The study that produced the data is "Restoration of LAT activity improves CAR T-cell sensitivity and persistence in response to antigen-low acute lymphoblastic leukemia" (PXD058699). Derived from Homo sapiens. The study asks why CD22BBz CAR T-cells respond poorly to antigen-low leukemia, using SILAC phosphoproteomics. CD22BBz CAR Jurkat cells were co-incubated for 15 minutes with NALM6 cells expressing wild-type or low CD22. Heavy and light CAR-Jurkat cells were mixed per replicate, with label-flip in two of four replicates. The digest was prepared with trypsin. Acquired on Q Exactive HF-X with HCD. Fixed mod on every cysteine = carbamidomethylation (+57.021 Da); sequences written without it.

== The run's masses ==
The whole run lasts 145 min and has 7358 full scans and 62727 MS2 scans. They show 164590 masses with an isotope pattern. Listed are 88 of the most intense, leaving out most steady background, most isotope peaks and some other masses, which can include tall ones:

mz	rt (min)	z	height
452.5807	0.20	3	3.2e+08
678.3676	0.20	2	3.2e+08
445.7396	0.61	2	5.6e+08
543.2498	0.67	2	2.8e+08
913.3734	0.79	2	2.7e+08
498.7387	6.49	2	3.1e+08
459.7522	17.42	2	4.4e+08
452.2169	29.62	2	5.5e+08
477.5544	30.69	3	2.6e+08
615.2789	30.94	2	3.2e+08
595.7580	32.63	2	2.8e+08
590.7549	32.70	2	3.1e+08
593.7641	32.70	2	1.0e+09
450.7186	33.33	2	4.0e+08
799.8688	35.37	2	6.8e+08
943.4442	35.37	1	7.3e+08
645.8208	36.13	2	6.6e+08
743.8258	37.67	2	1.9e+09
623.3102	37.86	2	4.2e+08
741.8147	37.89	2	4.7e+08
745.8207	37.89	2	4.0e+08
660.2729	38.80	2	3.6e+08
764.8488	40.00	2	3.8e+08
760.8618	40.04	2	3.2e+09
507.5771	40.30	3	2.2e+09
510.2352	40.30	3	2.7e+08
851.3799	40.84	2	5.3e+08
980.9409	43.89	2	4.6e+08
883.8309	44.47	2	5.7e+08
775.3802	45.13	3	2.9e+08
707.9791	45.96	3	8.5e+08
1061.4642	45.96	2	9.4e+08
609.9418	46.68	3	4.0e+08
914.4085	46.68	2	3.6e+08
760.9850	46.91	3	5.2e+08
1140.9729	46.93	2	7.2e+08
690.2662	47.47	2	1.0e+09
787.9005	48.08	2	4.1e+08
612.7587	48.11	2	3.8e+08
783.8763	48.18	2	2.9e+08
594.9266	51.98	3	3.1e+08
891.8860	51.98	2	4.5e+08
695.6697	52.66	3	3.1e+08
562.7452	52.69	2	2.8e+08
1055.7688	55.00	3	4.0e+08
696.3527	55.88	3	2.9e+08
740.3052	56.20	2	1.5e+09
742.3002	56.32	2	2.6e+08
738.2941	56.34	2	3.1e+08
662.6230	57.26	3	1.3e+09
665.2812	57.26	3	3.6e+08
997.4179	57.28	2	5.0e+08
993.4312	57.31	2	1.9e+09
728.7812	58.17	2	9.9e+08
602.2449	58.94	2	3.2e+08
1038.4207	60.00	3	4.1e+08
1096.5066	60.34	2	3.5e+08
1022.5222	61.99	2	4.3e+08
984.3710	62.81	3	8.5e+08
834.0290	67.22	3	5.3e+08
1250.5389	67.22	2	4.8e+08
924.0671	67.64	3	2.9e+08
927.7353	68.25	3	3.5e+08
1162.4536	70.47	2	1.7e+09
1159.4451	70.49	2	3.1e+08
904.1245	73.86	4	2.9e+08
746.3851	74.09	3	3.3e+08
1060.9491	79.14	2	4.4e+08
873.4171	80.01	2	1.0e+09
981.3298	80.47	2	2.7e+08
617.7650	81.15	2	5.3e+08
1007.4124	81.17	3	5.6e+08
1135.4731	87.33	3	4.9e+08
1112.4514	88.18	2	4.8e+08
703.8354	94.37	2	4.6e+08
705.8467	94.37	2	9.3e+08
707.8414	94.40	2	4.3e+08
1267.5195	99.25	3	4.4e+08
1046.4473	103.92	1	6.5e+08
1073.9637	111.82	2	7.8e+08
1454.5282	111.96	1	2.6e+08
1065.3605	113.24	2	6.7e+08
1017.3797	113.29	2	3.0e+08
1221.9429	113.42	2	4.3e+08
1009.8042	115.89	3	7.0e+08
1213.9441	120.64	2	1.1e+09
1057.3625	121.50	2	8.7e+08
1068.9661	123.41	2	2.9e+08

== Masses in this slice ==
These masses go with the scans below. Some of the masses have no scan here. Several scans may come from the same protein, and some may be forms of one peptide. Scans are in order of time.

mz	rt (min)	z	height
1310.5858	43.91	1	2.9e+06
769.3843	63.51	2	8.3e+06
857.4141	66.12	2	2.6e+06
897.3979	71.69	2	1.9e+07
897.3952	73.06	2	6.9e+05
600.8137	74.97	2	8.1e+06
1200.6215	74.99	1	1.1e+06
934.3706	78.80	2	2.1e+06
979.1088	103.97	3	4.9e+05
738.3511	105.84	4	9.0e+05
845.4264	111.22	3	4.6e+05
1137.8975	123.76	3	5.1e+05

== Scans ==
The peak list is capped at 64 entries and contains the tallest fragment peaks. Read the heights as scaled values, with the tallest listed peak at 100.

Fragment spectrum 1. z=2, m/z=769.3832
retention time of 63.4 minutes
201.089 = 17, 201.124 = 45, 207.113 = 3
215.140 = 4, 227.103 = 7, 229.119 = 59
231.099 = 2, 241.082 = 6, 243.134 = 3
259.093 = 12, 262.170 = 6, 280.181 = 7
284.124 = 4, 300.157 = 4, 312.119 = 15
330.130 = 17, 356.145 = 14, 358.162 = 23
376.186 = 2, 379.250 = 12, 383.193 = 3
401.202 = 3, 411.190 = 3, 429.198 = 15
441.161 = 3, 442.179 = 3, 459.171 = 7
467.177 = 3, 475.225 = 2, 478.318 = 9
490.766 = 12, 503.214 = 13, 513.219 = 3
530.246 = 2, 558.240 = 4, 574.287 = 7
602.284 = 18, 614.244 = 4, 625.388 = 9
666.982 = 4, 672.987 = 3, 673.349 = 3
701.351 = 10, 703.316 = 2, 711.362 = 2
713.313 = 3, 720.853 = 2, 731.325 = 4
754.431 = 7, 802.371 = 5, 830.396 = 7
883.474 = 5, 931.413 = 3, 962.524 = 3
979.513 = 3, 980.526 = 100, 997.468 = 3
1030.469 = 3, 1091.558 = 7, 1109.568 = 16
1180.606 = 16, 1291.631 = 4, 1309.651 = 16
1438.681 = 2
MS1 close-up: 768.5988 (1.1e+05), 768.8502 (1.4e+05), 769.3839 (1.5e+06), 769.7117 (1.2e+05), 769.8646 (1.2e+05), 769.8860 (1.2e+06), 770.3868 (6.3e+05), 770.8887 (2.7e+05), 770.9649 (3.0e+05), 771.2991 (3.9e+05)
Peak annotations: 280.181 [y2 +EK(+4.03)], 379.250 [y3 +V], 478.318 [y4 +V], 625.388 [y5 +F], 754.431 [y6 +E], 883.474 [y7 +E], 980.526 [y8 +P], 490.766 [y8^2], 1109.568 [y9 +E], 1180.606 [y10 +A], 1309.651 [y11 +E], 1438.681 [y12 +E], 229.119 [b2 +VE], 358.162 [b3 +E], 429.198 [b4 +A], 558.240 [b5 +E], 262.170 [y2-H2O], 962.524 [y8-H2O], 1091.558 [y9-H2O], 1291.631 [y11-H2O], 411.190 [b4-H2O], 201.124 [a2], 401.202 [a4], 530.246 [a5], 201.089 [int(EA)], 227.103 [int(EP)], 231.099 [int(EE-CO)], 241.082 [int(EE-H2O)], 259.093 [int(EE)], 312.119 [int(EEA-H2O)], 330.130 [int(EEA)], 356.145 [int(EPE)], 376.186 [int(EFV)], 459.171 [int(EEAE)], 503.214 [int(PEEF)], 602.284 [int(PEEFV)], 701.351 [int(PEEFVV)]
Putative peptide: VEEAEPEEFVVEK(+4.03) [confident, 99%]
Source protein: Chromobox protein homolog 3 (CBX3, Q13185)

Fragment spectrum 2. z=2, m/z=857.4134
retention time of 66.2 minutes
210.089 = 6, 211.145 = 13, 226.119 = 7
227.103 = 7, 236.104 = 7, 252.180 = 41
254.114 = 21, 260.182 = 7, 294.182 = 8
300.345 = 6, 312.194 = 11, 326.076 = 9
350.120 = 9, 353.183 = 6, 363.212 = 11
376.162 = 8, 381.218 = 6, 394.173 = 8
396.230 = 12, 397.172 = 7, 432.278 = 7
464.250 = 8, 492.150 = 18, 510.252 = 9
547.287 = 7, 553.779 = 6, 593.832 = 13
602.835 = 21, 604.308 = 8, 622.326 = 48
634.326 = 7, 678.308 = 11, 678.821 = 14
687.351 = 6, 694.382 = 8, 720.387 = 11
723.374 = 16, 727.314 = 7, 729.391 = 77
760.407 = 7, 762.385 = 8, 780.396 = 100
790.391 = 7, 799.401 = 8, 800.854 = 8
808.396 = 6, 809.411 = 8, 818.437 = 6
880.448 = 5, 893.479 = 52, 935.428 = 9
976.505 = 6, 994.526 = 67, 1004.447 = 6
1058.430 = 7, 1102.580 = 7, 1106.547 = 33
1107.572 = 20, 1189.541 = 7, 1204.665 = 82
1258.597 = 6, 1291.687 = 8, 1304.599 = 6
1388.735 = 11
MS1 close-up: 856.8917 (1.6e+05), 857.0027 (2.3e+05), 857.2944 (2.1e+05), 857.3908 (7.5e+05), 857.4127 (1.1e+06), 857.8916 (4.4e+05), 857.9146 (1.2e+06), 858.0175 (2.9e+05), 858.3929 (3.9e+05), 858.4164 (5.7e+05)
Peak annotations: 396.230 [y3 +SQR(+6.02)], 622.326 [y5 +PE], 723.374 [y6 +T], 780.396 [y7 +G], 893.479 [y8 +I], 994.526 [y9 +T], 1204.665 [y11 +PL], 602.835 [y11^2], 1291.687 [y12 +S], 326.076 [b3 +ASS(+79.97)], 1189.541 [b12], 762.385 [y7-H2O], 593.832 [y11-H2O^2], 729.391 [y14-H3PO4^2], 492.150 [b5-H2O], 211.145 [int(PL)], 227.103 [int(PE)], 294.182 [int(PLT-H2O)], 312.194 [int(PLT)]
Putative peptide: ASS(+79.97)PSPLTIGTPESQR(+6.02) [probable, 90%]
Source protein: mRNA-decapping enzyme 1A (DCP1A, Q9NPI6)

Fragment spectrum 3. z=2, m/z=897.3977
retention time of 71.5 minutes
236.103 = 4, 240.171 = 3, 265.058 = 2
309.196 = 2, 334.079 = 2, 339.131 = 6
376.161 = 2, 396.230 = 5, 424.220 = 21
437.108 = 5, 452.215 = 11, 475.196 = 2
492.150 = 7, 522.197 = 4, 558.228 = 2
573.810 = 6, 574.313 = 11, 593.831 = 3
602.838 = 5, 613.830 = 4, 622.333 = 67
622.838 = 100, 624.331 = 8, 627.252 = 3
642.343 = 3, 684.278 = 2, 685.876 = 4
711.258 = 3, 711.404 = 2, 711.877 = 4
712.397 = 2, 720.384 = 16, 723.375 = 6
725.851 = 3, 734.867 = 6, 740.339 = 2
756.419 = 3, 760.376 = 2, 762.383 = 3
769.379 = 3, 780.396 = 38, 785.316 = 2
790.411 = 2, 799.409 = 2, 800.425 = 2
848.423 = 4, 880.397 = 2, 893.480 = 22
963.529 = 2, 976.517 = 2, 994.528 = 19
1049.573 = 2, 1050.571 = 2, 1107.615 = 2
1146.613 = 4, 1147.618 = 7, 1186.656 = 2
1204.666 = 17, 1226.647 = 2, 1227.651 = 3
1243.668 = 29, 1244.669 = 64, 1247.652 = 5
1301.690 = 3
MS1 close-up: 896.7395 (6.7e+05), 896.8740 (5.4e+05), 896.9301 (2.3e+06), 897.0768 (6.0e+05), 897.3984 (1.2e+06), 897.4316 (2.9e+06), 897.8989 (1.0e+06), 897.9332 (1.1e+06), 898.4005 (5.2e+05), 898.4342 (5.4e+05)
Against scan 2, the neutral mass is about 79.97 Da heavier. Recurring here: scan 2's y3, y5, y6, y7, y8, y9, y11 and y11^2.
Peak annotations: 309.196 [y2 +QR(+6.02)], 396.230 [y3 +S], 622.333 [y5 +PE], 723.375 [y6 +T], 780.396 [y7 +G], 893.480 [y8 +I], 994.528 [y9 +T], 1107.615 [y10 +L], 1204.666 [y11 +P], 602.838 [y11^2], 734.867 [y13^2 +PS(+79.97)], 762.383 [y7-H2O], 976.517 [y9-H2O], 1186.656 [y11-H2O], 593.831 [y11-H2O^2], 685.876 [y13-H3PO4^2], 725.851 [y13-H2O^2], 769.379 [y14-H3PO4^2], 492.150 [b5-H3PO4], 475.196 [int(PS(+79.97)PL)]
Putative peptide: ASS(+79.97)PS(+79.97)PLTIGTPESQR(+6.02) [probable, 85%]; else AS(+79.97)SPS(+79.97)PLTIGTPESQR(+6.02) [unlikely, 10%]
Source protein: mRNA-decapping enzyme 1A (DCP1A, Q9NPI6)

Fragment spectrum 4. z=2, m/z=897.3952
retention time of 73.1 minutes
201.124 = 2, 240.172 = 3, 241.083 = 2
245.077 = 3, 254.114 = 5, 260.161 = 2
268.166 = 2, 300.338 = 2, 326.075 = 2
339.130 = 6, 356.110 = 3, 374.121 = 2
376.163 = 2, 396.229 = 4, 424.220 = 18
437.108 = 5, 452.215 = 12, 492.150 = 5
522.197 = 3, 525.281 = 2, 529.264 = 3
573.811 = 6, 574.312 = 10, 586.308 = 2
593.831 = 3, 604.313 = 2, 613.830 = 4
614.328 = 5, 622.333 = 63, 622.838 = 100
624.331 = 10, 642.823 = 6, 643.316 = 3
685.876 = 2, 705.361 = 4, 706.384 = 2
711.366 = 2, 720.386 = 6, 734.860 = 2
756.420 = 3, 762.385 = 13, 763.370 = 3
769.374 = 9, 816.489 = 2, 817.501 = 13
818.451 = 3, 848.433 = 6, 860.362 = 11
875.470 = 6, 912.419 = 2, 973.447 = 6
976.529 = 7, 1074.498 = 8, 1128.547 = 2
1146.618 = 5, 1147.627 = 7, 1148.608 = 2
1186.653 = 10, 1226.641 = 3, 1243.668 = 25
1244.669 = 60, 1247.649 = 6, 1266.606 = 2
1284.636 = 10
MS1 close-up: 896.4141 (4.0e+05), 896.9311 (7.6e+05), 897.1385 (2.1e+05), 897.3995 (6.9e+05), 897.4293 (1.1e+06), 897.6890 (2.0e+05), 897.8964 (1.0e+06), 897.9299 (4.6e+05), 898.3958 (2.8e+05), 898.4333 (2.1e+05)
Same precursor as scan 3, but 2 min later. A modification may sit on another residue here, which would move the fragments between the two sites. Shared peaks include that scan's y3, y5 and y13^2.
Peak annotations: 396.229 [y3 +SQR(+6.02)], 525.281 [y4 +E], 622.333 [y5 +P], 860.362 [y7 +GT(+79.97)], 973.447 [y8 +I], 1074.498 [y9 +T], 1284.636 [y11 +PL], 642.823 [y11^2], 734.860 [y13^2 +PS], 326.075 [b3 +ASS(+79.97)], 604.313 [y5-H2O], 705.361 [y6-H3PO4], 762.385 [y7-H3PO4], 875.470 [y8-H3PO4], 976.529 [y9-H3PO4], 1186.653 [y11-H3PO4], 1266.606 [y11-H2O], 593.831 [y11-H3PO4^2], 685.876 [y13-H3PO4^2], 769.374 [y14-H3PO4^2], 492.150 [b5-H2O]
Putative peptide: ASS(+79.97)PSPLTIGT(+79.97)PESQR(+6.02) [probable, 95%]
Source protein: mRNA-decapping enzyme 1A (DCP1A, Q9NPI6)

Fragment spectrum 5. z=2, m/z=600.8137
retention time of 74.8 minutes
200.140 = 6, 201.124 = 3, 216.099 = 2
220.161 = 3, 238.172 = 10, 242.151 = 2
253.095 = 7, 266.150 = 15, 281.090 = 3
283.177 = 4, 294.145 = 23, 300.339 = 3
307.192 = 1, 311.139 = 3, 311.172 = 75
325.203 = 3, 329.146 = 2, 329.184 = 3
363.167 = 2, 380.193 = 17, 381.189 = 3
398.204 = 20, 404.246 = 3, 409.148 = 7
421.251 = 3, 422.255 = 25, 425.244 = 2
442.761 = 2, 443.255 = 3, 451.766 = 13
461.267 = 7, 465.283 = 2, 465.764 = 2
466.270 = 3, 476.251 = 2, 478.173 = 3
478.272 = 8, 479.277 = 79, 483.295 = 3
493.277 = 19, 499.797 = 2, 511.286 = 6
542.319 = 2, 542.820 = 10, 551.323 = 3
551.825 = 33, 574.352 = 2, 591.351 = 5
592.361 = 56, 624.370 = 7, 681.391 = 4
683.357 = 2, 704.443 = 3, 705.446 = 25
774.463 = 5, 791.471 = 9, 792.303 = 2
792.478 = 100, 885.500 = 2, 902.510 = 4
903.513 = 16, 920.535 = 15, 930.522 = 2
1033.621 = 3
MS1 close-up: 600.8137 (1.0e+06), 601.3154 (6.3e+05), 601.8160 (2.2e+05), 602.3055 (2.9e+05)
Peak annotations: 238.172 [y2 +SK(+4.03)], 325.203 [y3 +S], 422.255 [y4 +P], 479.277 [y5 +G], 592.361 [y6 +L], 705.446 [y7 +L], 792.478 [y8 +S], 920.535 [y9 +Q], 1033.621 [y10 +L], 281.090 [b2 +S(+79.97)L], 409.148 [b3 +Q], 220.161 [y2-H2O], 307.192 [y3-H2O], 404.246 [y4-H2O], 461.267 [y5-H2O], 574.352 [y6-H2O], 774.463 [y8-H2O], 903.513 [y9-NH3], 451.766 [y9-H2O^2], 311.172 [b3-H3PO4], 398.204 [b4-H3PO4], 478.173 [b4-H2O], 511.286 [b5-H3PO4], 624.370 [b6-H3PO4], 681.391 [b7-H3PO4], 253.095 [a2], 551.825 [precursor-H3PO4^2], 201.124 [int(SL)], 216.099 [int(QS)], 242.151 [int(LQ)], 329.146 [int(GPSS)], 329.184 [int(LQS)]
Putative peptide: S(+79.97)LQSLLGPSSK(+4.03) [confident, 99%]
Source protein: Coronin-7 (CORO7, P57737)

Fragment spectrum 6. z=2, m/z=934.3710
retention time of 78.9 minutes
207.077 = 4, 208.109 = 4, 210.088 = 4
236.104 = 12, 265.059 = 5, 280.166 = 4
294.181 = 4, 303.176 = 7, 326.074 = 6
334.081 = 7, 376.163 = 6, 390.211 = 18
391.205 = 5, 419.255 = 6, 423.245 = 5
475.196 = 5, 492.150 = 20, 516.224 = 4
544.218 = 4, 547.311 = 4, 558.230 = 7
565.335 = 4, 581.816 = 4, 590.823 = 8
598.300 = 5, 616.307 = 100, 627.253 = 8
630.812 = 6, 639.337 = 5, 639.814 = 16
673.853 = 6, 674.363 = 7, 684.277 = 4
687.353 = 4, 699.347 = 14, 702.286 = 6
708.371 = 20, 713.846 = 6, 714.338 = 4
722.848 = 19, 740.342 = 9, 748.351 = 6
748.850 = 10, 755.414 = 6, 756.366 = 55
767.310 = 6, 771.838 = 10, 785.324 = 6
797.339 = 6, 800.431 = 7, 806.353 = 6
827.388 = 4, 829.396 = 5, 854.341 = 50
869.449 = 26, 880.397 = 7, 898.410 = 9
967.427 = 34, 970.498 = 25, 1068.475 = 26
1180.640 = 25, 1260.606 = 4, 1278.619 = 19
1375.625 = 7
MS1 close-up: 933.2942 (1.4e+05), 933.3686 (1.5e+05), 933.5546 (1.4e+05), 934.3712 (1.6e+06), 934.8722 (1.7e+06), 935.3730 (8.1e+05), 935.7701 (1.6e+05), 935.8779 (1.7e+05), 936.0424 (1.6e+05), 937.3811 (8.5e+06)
Compared with scan 3, the neutral mass is about 73.95 Da heavier. Shifted by that mass, divided by the ion's charge: scan 3's y7 to 854.341, y8 to 967.427, y9 to 1068.475, y11 to 1278.619, y11^2 to 639.814.
Peak annotations: 303.176 [y2 +QR], 390.211 [y3 +S], 616.307 [y5 +PE], 854.341 [y7 +GT(+79.97)], 967.427 [y8 +I], 1068.475 [y9 +T], 1278.619 [y11 +PL], 639.814 [y11^2], 771.838 [y13^2 +PS(+79.97)], 326.074 [b3 +ASS(+79.97)], 598.300 [y5-H2O], 699.347 [y6-H3PO4], 756.366 [y7-H3PO4], 869.449 [y8-H3PO4], 970.498 [y9-H3PO4], 1180.640 [y11-H3PO4], 1260.606 [y11-H2O], 590.823 [y11-H3PO4^2], 630.812 [y11-H2O^2], 722.848 [y13-H3PO4^2], 806.353 [y14-H3PO4^2], 492.150 [b5-H3PO4], 702.286 [b7-H3PO4], 265.059 [int(S(+79.97)P)], 475.196 [int(PS(+79.97)PL)]
Putative peptide: ASS(+79.97)PS(+79.97)PLTIGT(+79.97)PESQR [probable, 90%]; else AS(+79.97)SPS(+79.97)PLTIGT(+79.97)PESQR [unlikely, 10%]
Source protein: mRNA-decapping enzyme 1A (DCP1A, Q9NPI6)

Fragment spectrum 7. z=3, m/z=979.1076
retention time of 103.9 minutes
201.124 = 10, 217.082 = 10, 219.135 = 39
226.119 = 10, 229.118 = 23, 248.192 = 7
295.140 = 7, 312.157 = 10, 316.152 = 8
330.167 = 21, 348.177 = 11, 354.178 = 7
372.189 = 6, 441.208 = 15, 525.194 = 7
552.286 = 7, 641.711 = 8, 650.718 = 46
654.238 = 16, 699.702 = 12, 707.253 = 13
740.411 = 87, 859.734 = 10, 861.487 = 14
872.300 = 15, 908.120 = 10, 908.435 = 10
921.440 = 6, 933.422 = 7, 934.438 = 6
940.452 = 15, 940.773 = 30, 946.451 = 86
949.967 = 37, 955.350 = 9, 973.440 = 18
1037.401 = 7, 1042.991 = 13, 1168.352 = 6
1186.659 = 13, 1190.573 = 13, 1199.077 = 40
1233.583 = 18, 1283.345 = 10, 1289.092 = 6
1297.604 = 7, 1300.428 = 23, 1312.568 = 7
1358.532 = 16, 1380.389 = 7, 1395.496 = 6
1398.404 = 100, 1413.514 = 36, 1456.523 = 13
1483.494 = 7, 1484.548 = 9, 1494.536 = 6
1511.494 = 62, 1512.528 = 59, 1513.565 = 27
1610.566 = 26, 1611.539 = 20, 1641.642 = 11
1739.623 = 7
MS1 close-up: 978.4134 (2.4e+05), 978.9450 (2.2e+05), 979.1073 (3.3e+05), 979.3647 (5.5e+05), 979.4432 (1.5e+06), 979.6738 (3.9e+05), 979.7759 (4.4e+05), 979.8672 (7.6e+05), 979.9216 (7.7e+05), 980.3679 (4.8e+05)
Peak annotations: 861.487 [y7], 1186.659 [y10 +PID], 740.411 [y12^2 +HR], 921.440 [y15^2 +CSD], 949.967 [y16^2 +G], 1042.991 [y18^2 +AN(+0.98)], 1199.077 [y21^2 +PSQ], 940.773 [y24^3 +KQS(+79.97)], 372.189 [b3 +DKQ], 1037.401 [b9], 1456.523 [b13], 1190.573 [y21-NH3^2], 1233.583 [y22-H3PO4^2], 1297.604 [y23-H3PO4^2], 226.119 [b2-H2O], 354.178 [b3-H2O], 441.208 [b4-H3PO4], 1358.532 [b13-H3PO4], 946.451 [precursor-H3PO4^3], 973.440 [precursor-NH3^3]
Putative peptide: DKQS(+79.97)PSQAN(+0.98)GCSDHRPIDILEMLSR [probable, 90%]
Source protein: mRNA-decapping enzyme 1A (DCP1A, Q9NPI6)

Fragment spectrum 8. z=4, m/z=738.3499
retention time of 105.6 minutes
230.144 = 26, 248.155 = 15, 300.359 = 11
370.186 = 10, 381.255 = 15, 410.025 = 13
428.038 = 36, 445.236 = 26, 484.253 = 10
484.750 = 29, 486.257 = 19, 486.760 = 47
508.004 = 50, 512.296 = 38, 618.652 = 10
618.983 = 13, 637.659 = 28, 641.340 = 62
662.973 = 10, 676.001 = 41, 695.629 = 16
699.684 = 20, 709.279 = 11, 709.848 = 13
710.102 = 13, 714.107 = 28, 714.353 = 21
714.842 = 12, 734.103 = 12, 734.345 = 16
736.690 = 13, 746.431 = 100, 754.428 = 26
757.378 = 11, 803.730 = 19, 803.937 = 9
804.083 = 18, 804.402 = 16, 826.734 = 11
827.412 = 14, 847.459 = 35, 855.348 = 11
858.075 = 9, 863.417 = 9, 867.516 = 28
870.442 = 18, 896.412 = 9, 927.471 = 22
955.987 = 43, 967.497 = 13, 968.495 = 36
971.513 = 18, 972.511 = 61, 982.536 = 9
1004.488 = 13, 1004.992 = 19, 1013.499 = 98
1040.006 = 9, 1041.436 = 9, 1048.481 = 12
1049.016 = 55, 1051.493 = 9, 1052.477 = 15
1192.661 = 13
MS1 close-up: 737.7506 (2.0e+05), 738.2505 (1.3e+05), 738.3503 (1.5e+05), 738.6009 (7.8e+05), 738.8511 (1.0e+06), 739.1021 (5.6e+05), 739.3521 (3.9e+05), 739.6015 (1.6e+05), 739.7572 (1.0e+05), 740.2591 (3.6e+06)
Peak annotations: 381.255 [y3 +LSR(+6.02)], 512.296 [y4 +M], 641.340 [y5 +E], 754.428 [y6 +L], 867.516 [y7 +I], 982.536 [y8 +D], 1192.661 [y10 +PI], 746.431 [y12^2 +HR(+6.02)], 803.937 [y13^2 +D], 847.459 [y14^2 +S], 927.471 [y15^2 +C], 618.652 [y15^3], 955.987 [y16^2 +G], 637.659 [y16^3], 248.155 [b2 +DK(+4.03)], 855.348 [b7], 1004.488 [y17-NH3^2], 1040.006 [y18-NH3^2], 230.144 [b2-H2O], 445.236 [b4-H3PO4], 709.279 [b6-H2O], 757.378 [b7-H3PO4], 734.103 [precursor-NH3^4], 618.983 [y15^3+i], 1004.992 [y17-NH3^2+i]
Putative peptide: DK(+4.03)QS(+79.97)PSQANGCSDHR(+6.02)PIDILEMLSR(+6.02) [probable, 85%]
Source protein: mRNA-decapping enzyme 1A (DCP1A, Q9NPI6)

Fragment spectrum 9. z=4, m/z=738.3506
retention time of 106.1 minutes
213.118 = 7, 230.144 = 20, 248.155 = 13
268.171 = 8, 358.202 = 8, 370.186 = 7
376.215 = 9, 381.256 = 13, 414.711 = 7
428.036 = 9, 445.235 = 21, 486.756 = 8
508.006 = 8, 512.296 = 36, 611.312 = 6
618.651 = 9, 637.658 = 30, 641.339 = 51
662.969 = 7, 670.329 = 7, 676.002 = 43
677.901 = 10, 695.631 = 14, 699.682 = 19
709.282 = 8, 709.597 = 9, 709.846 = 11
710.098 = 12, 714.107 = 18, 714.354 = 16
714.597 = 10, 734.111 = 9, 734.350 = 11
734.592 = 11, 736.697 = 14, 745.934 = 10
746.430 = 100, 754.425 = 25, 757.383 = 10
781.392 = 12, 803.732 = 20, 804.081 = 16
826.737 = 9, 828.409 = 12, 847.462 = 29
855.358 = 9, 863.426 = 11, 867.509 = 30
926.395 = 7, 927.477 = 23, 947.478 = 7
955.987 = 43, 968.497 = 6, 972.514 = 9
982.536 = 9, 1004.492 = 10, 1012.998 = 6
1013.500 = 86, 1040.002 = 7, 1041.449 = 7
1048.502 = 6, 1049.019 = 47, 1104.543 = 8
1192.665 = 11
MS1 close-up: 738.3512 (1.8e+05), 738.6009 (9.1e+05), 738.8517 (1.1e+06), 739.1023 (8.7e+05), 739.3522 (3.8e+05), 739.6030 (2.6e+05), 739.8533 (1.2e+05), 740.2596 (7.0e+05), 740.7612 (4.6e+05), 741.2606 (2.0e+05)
Same precursor as scan 8 and at about the same time. Shared peaks include scan 8's y8, y10, y12^2, y14^2, y15^2, y15^3, y16^2 and y16^3.
Peak annotations: 268.171 [y2 +SR(+6.02)], 381.256 [y3 +L], 512.296 [y4 +M], 641.339 [y5 +E], 754.425 [y6 +L], 867.509 [y7 +I], 982.536 [y8 +D], 1192.665 [y10 +PI], 677.901 [y11^2 +R(+6.02)], 746.430 [y12^2 +H], 847.462 [y14^2 +SD], 927.477 [y15^2 +C], 618.651 [y15^3], 955.987 [y16^2 +G], 637.658 [y16^3], 709.597 [y24^4], 248.155 [b2 +DK(+4.03)], 376.215 [b3 +Q], 855.358 [b7], 926.395 [b8 +A], 947.478 [y16-NH3^2], 1004.492 [y17-NH3^2], 230.144 [b2-H2O], 358.202 [b3-H2O], 445.235 [b4-H3PO4], 709.282 [b6-H2O], 757.383 [b7-H3PO4], 828.409 [b8-H3PO4], 414.711 [b8-H3PO4^2], 709.846 [y24^4+i], 710.098 [y24^4+2i]
Putative peptide: DK(+4.03)QS(+79.97)PSQANGCSDHR(+6.02)PIDILEMLSR(+6.02) [probable, 95%]
Source protein: mRNA-decapping enzyme 1A (DCP1A, Q9NPI6)

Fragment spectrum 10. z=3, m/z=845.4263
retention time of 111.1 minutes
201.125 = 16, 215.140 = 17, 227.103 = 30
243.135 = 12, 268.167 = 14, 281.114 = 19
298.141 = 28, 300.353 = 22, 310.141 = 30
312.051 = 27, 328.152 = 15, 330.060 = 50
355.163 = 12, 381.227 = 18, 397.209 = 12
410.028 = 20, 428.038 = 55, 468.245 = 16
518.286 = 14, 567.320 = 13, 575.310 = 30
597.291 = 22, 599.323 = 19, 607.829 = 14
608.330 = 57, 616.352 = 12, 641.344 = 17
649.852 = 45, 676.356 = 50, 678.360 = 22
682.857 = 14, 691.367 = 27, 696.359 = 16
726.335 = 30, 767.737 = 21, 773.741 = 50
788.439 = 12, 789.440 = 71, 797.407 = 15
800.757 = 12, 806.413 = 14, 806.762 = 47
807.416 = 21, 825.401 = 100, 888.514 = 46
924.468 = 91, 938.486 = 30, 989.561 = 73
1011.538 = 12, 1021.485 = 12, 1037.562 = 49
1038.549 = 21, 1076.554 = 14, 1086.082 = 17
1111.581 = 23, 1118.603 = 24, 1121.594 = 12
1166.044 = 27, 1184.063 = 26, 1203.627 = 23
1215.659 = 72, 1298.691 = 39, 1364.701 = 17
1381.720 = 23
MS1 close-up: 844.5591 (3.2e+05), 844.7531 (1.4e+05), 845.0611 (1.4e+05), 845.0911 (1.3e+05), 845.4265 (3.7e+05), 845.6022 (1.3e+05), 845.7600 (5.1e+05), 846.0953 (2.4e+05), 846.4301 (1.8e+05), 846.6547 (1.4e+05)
Peak annotations: 381.227 [y3 +TEK(+4.03)], 518.286 [y4 +H], 575.310 [y5 +G], 676.356 [y6 +T], 789.440 [y7 +L], 888.514 [y8 +V], 989.561 [y9 +T], 1118.603 [y10 +E], 1215.659 [y11 +P], 608.330 [y11^2], 268.167 [b3 +VPA], 397.209 [b4 +E], 567.320 [b6 +GL], 696.359 [b7 +E], 825.401 [b8 +E], 924.468 [b9 +V], 1037.562 [b10 +L], 599.323 [y11-H2O^2], 1298.691 [y12-H3PO4], 649.852 [y12-H3PO4^2], 797.407 [a8], 201.125 [int(TV)], 215.140 [int(LT)], 227.103 [int(PE)], 243.135 [int(LE)], 298.141 [int(PAE)], 310.141 [int(PET-H2O)], 328.152 [int(PET)], 355.163 [int(PAEG)], 468.245 [int(PAEGL)], 597.291 [int(PAEGLE)]
Putative peptide: VPAEGLEEVLTT(+79.97)PETVLTGHTEK(+4.03) [confident, 98%]
Source protein: Coronin-7 (CORO7, P57737)

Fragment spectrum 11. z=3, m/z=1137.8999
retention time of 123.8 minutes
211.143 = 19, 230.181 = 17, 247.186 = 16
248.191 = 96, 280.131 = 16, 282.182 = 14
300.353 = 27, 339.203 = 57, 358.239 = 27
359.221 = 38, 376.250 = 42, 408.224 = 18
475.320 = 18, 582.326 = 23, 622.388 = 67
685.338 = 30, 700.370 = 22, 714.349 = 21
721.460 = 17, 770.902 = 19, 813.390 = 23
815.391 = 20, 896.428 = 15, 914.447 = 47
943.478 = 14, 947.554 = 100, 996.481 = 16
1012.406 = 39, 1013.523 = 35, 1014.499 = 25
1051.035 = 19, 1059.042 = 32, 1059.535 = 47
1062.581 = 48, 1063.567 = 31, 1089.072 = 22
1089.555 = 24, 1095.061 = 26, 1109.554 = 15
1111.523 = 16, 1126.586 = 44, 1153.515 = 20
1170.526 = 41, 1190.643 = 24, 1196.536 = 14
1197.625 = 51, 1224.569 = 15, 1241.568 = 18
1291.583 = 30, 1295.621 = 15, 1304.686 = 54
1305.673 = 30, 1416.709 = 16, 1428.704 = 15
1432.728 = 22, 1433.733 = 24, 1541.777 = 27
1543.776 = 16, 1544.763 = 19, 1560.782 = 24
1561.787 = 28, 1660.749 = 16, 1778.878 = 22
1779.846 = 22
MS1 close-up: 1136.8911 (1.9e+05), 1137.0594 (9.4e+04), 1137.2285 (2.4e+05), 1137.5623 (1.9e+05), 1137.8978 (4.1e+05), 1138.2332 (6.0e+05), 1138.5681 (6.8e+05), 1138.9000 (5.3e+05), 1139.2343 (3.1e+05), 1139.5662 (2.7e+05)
Peak annotations: 248.191 [y2 +PK(+4.03)], 376.250 [y3 +Q], 475.320 [y4 +V], 622.388 [y5 +F], 721.460 [y6 +V], 947.554 [y8 +PE], 1062.581 [y9 +D], 1190.643 [y10 +Q], 1304.686 [y11 +N], 1432.728 [y12 +Q], 1560.782 [y13 +Q], 1778.878 [y15 +SM], 1059.042 [y18^2 +PLQ], 1224.569 [b12], 1295.621 [b13 +A], 230.181 [y2-H2O], 358.239 [y3-H2O], 359.221 [y3-NH3], 1543.776 [y13-NH3], 582.326 [b7-H3PO4], 914.447 [b10-H3PO4], 1013.523 [b11-H3PO4], 1126.586 [b12-H3PO4], 1197.625 [b13-H3PO4], 211.143 [int(PL)], 282.182 [int(LAP)], 339.203 [int(PLQ)], 685.338 [int(PLQSMQ)], 700.370 [int(PEVFVQ)], 1059.535 [y18^2+i], 1433.733 [y12+i], 1561.787 [y13+i]
Putative peptide: VAASAS(+79.97)LSNMVLAPLQSMQQNQDPEVFVQPK(+4.03) [possible, 40%]; else VAAS(+79.97)ASLSNMVLAPLQSMQQNQDPEVFVQPK(+4.03) [possible, 40%]; else VAASASLS(+79.97)NMVLAPLQSMQQNQDPEVFVQPK(+4.03) [unlikely, 15%]
Source protein: mRNA-decapping enzyme 1A (DCP1A, Q9NPI6)

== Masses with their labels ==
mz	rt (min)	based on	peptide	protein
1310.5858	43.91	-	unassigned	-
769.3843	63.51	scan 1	VEEAEPEEFVVEK(+4.03)	CBX3
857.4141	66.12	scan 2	ASS(+79.97)PSPLTIGTPESQR(+6.02)	DCP1A
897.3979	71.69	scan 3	ASS(+79.97)PS(+79.97)PLTIGTPESQR(+6.02) (site uncertain)	DCP1A
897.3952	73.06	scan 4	ASS(+79.97)PSPLTIGT(+79.97)PESQR(+6.02)	DCP1A
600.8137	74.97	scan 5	S(+79.97)LQSLLGPSSK(+4.03)	CORO7
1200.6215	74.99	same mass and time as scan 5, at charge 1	S(+79.97)LQSLLGPSSK(+4.03)	CORO7
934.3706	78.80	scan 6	ASS(+79.97)PS(+79.97)PLTIGT(+79.97)PESQR (site uncertain)	DCP1A
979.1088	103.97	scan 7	DKQS(+79.97)PSQAN(+0.98)GCSDHRPIDILEMLSR	DCP1A
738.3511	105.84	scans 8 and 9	DK(+4.03)QS(+79.97)PSQANGCSDHR(+6.02)PIDILEMLSR(+6.02)	DCP1A
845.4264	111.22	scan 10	VPAEGLEEVLTT(+79.97)PETVLTGHTEK(+4.03)	CORO7
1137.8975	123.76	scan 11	VAASAS(+79.97)LSNMVLAPLQSMQQNQDPEVFVQPK(+4.03) (site uncertain)	DCP1A

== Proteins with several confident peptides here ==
- Scans 2, 3, 4, 6, 7, 8, 9 and 11: 3 peptides of mRNA-decapping enzyme 1A (DCP1A, Q9NPI6). These scans cover residues 139-163, 446-476 and 521-536 of its 582 residues.
- Scans 5 and 10: 2 peptides of Coronin-7 (CORO7, P57737). These scans cover residues 462-472 and 574-596 of its 925 residues.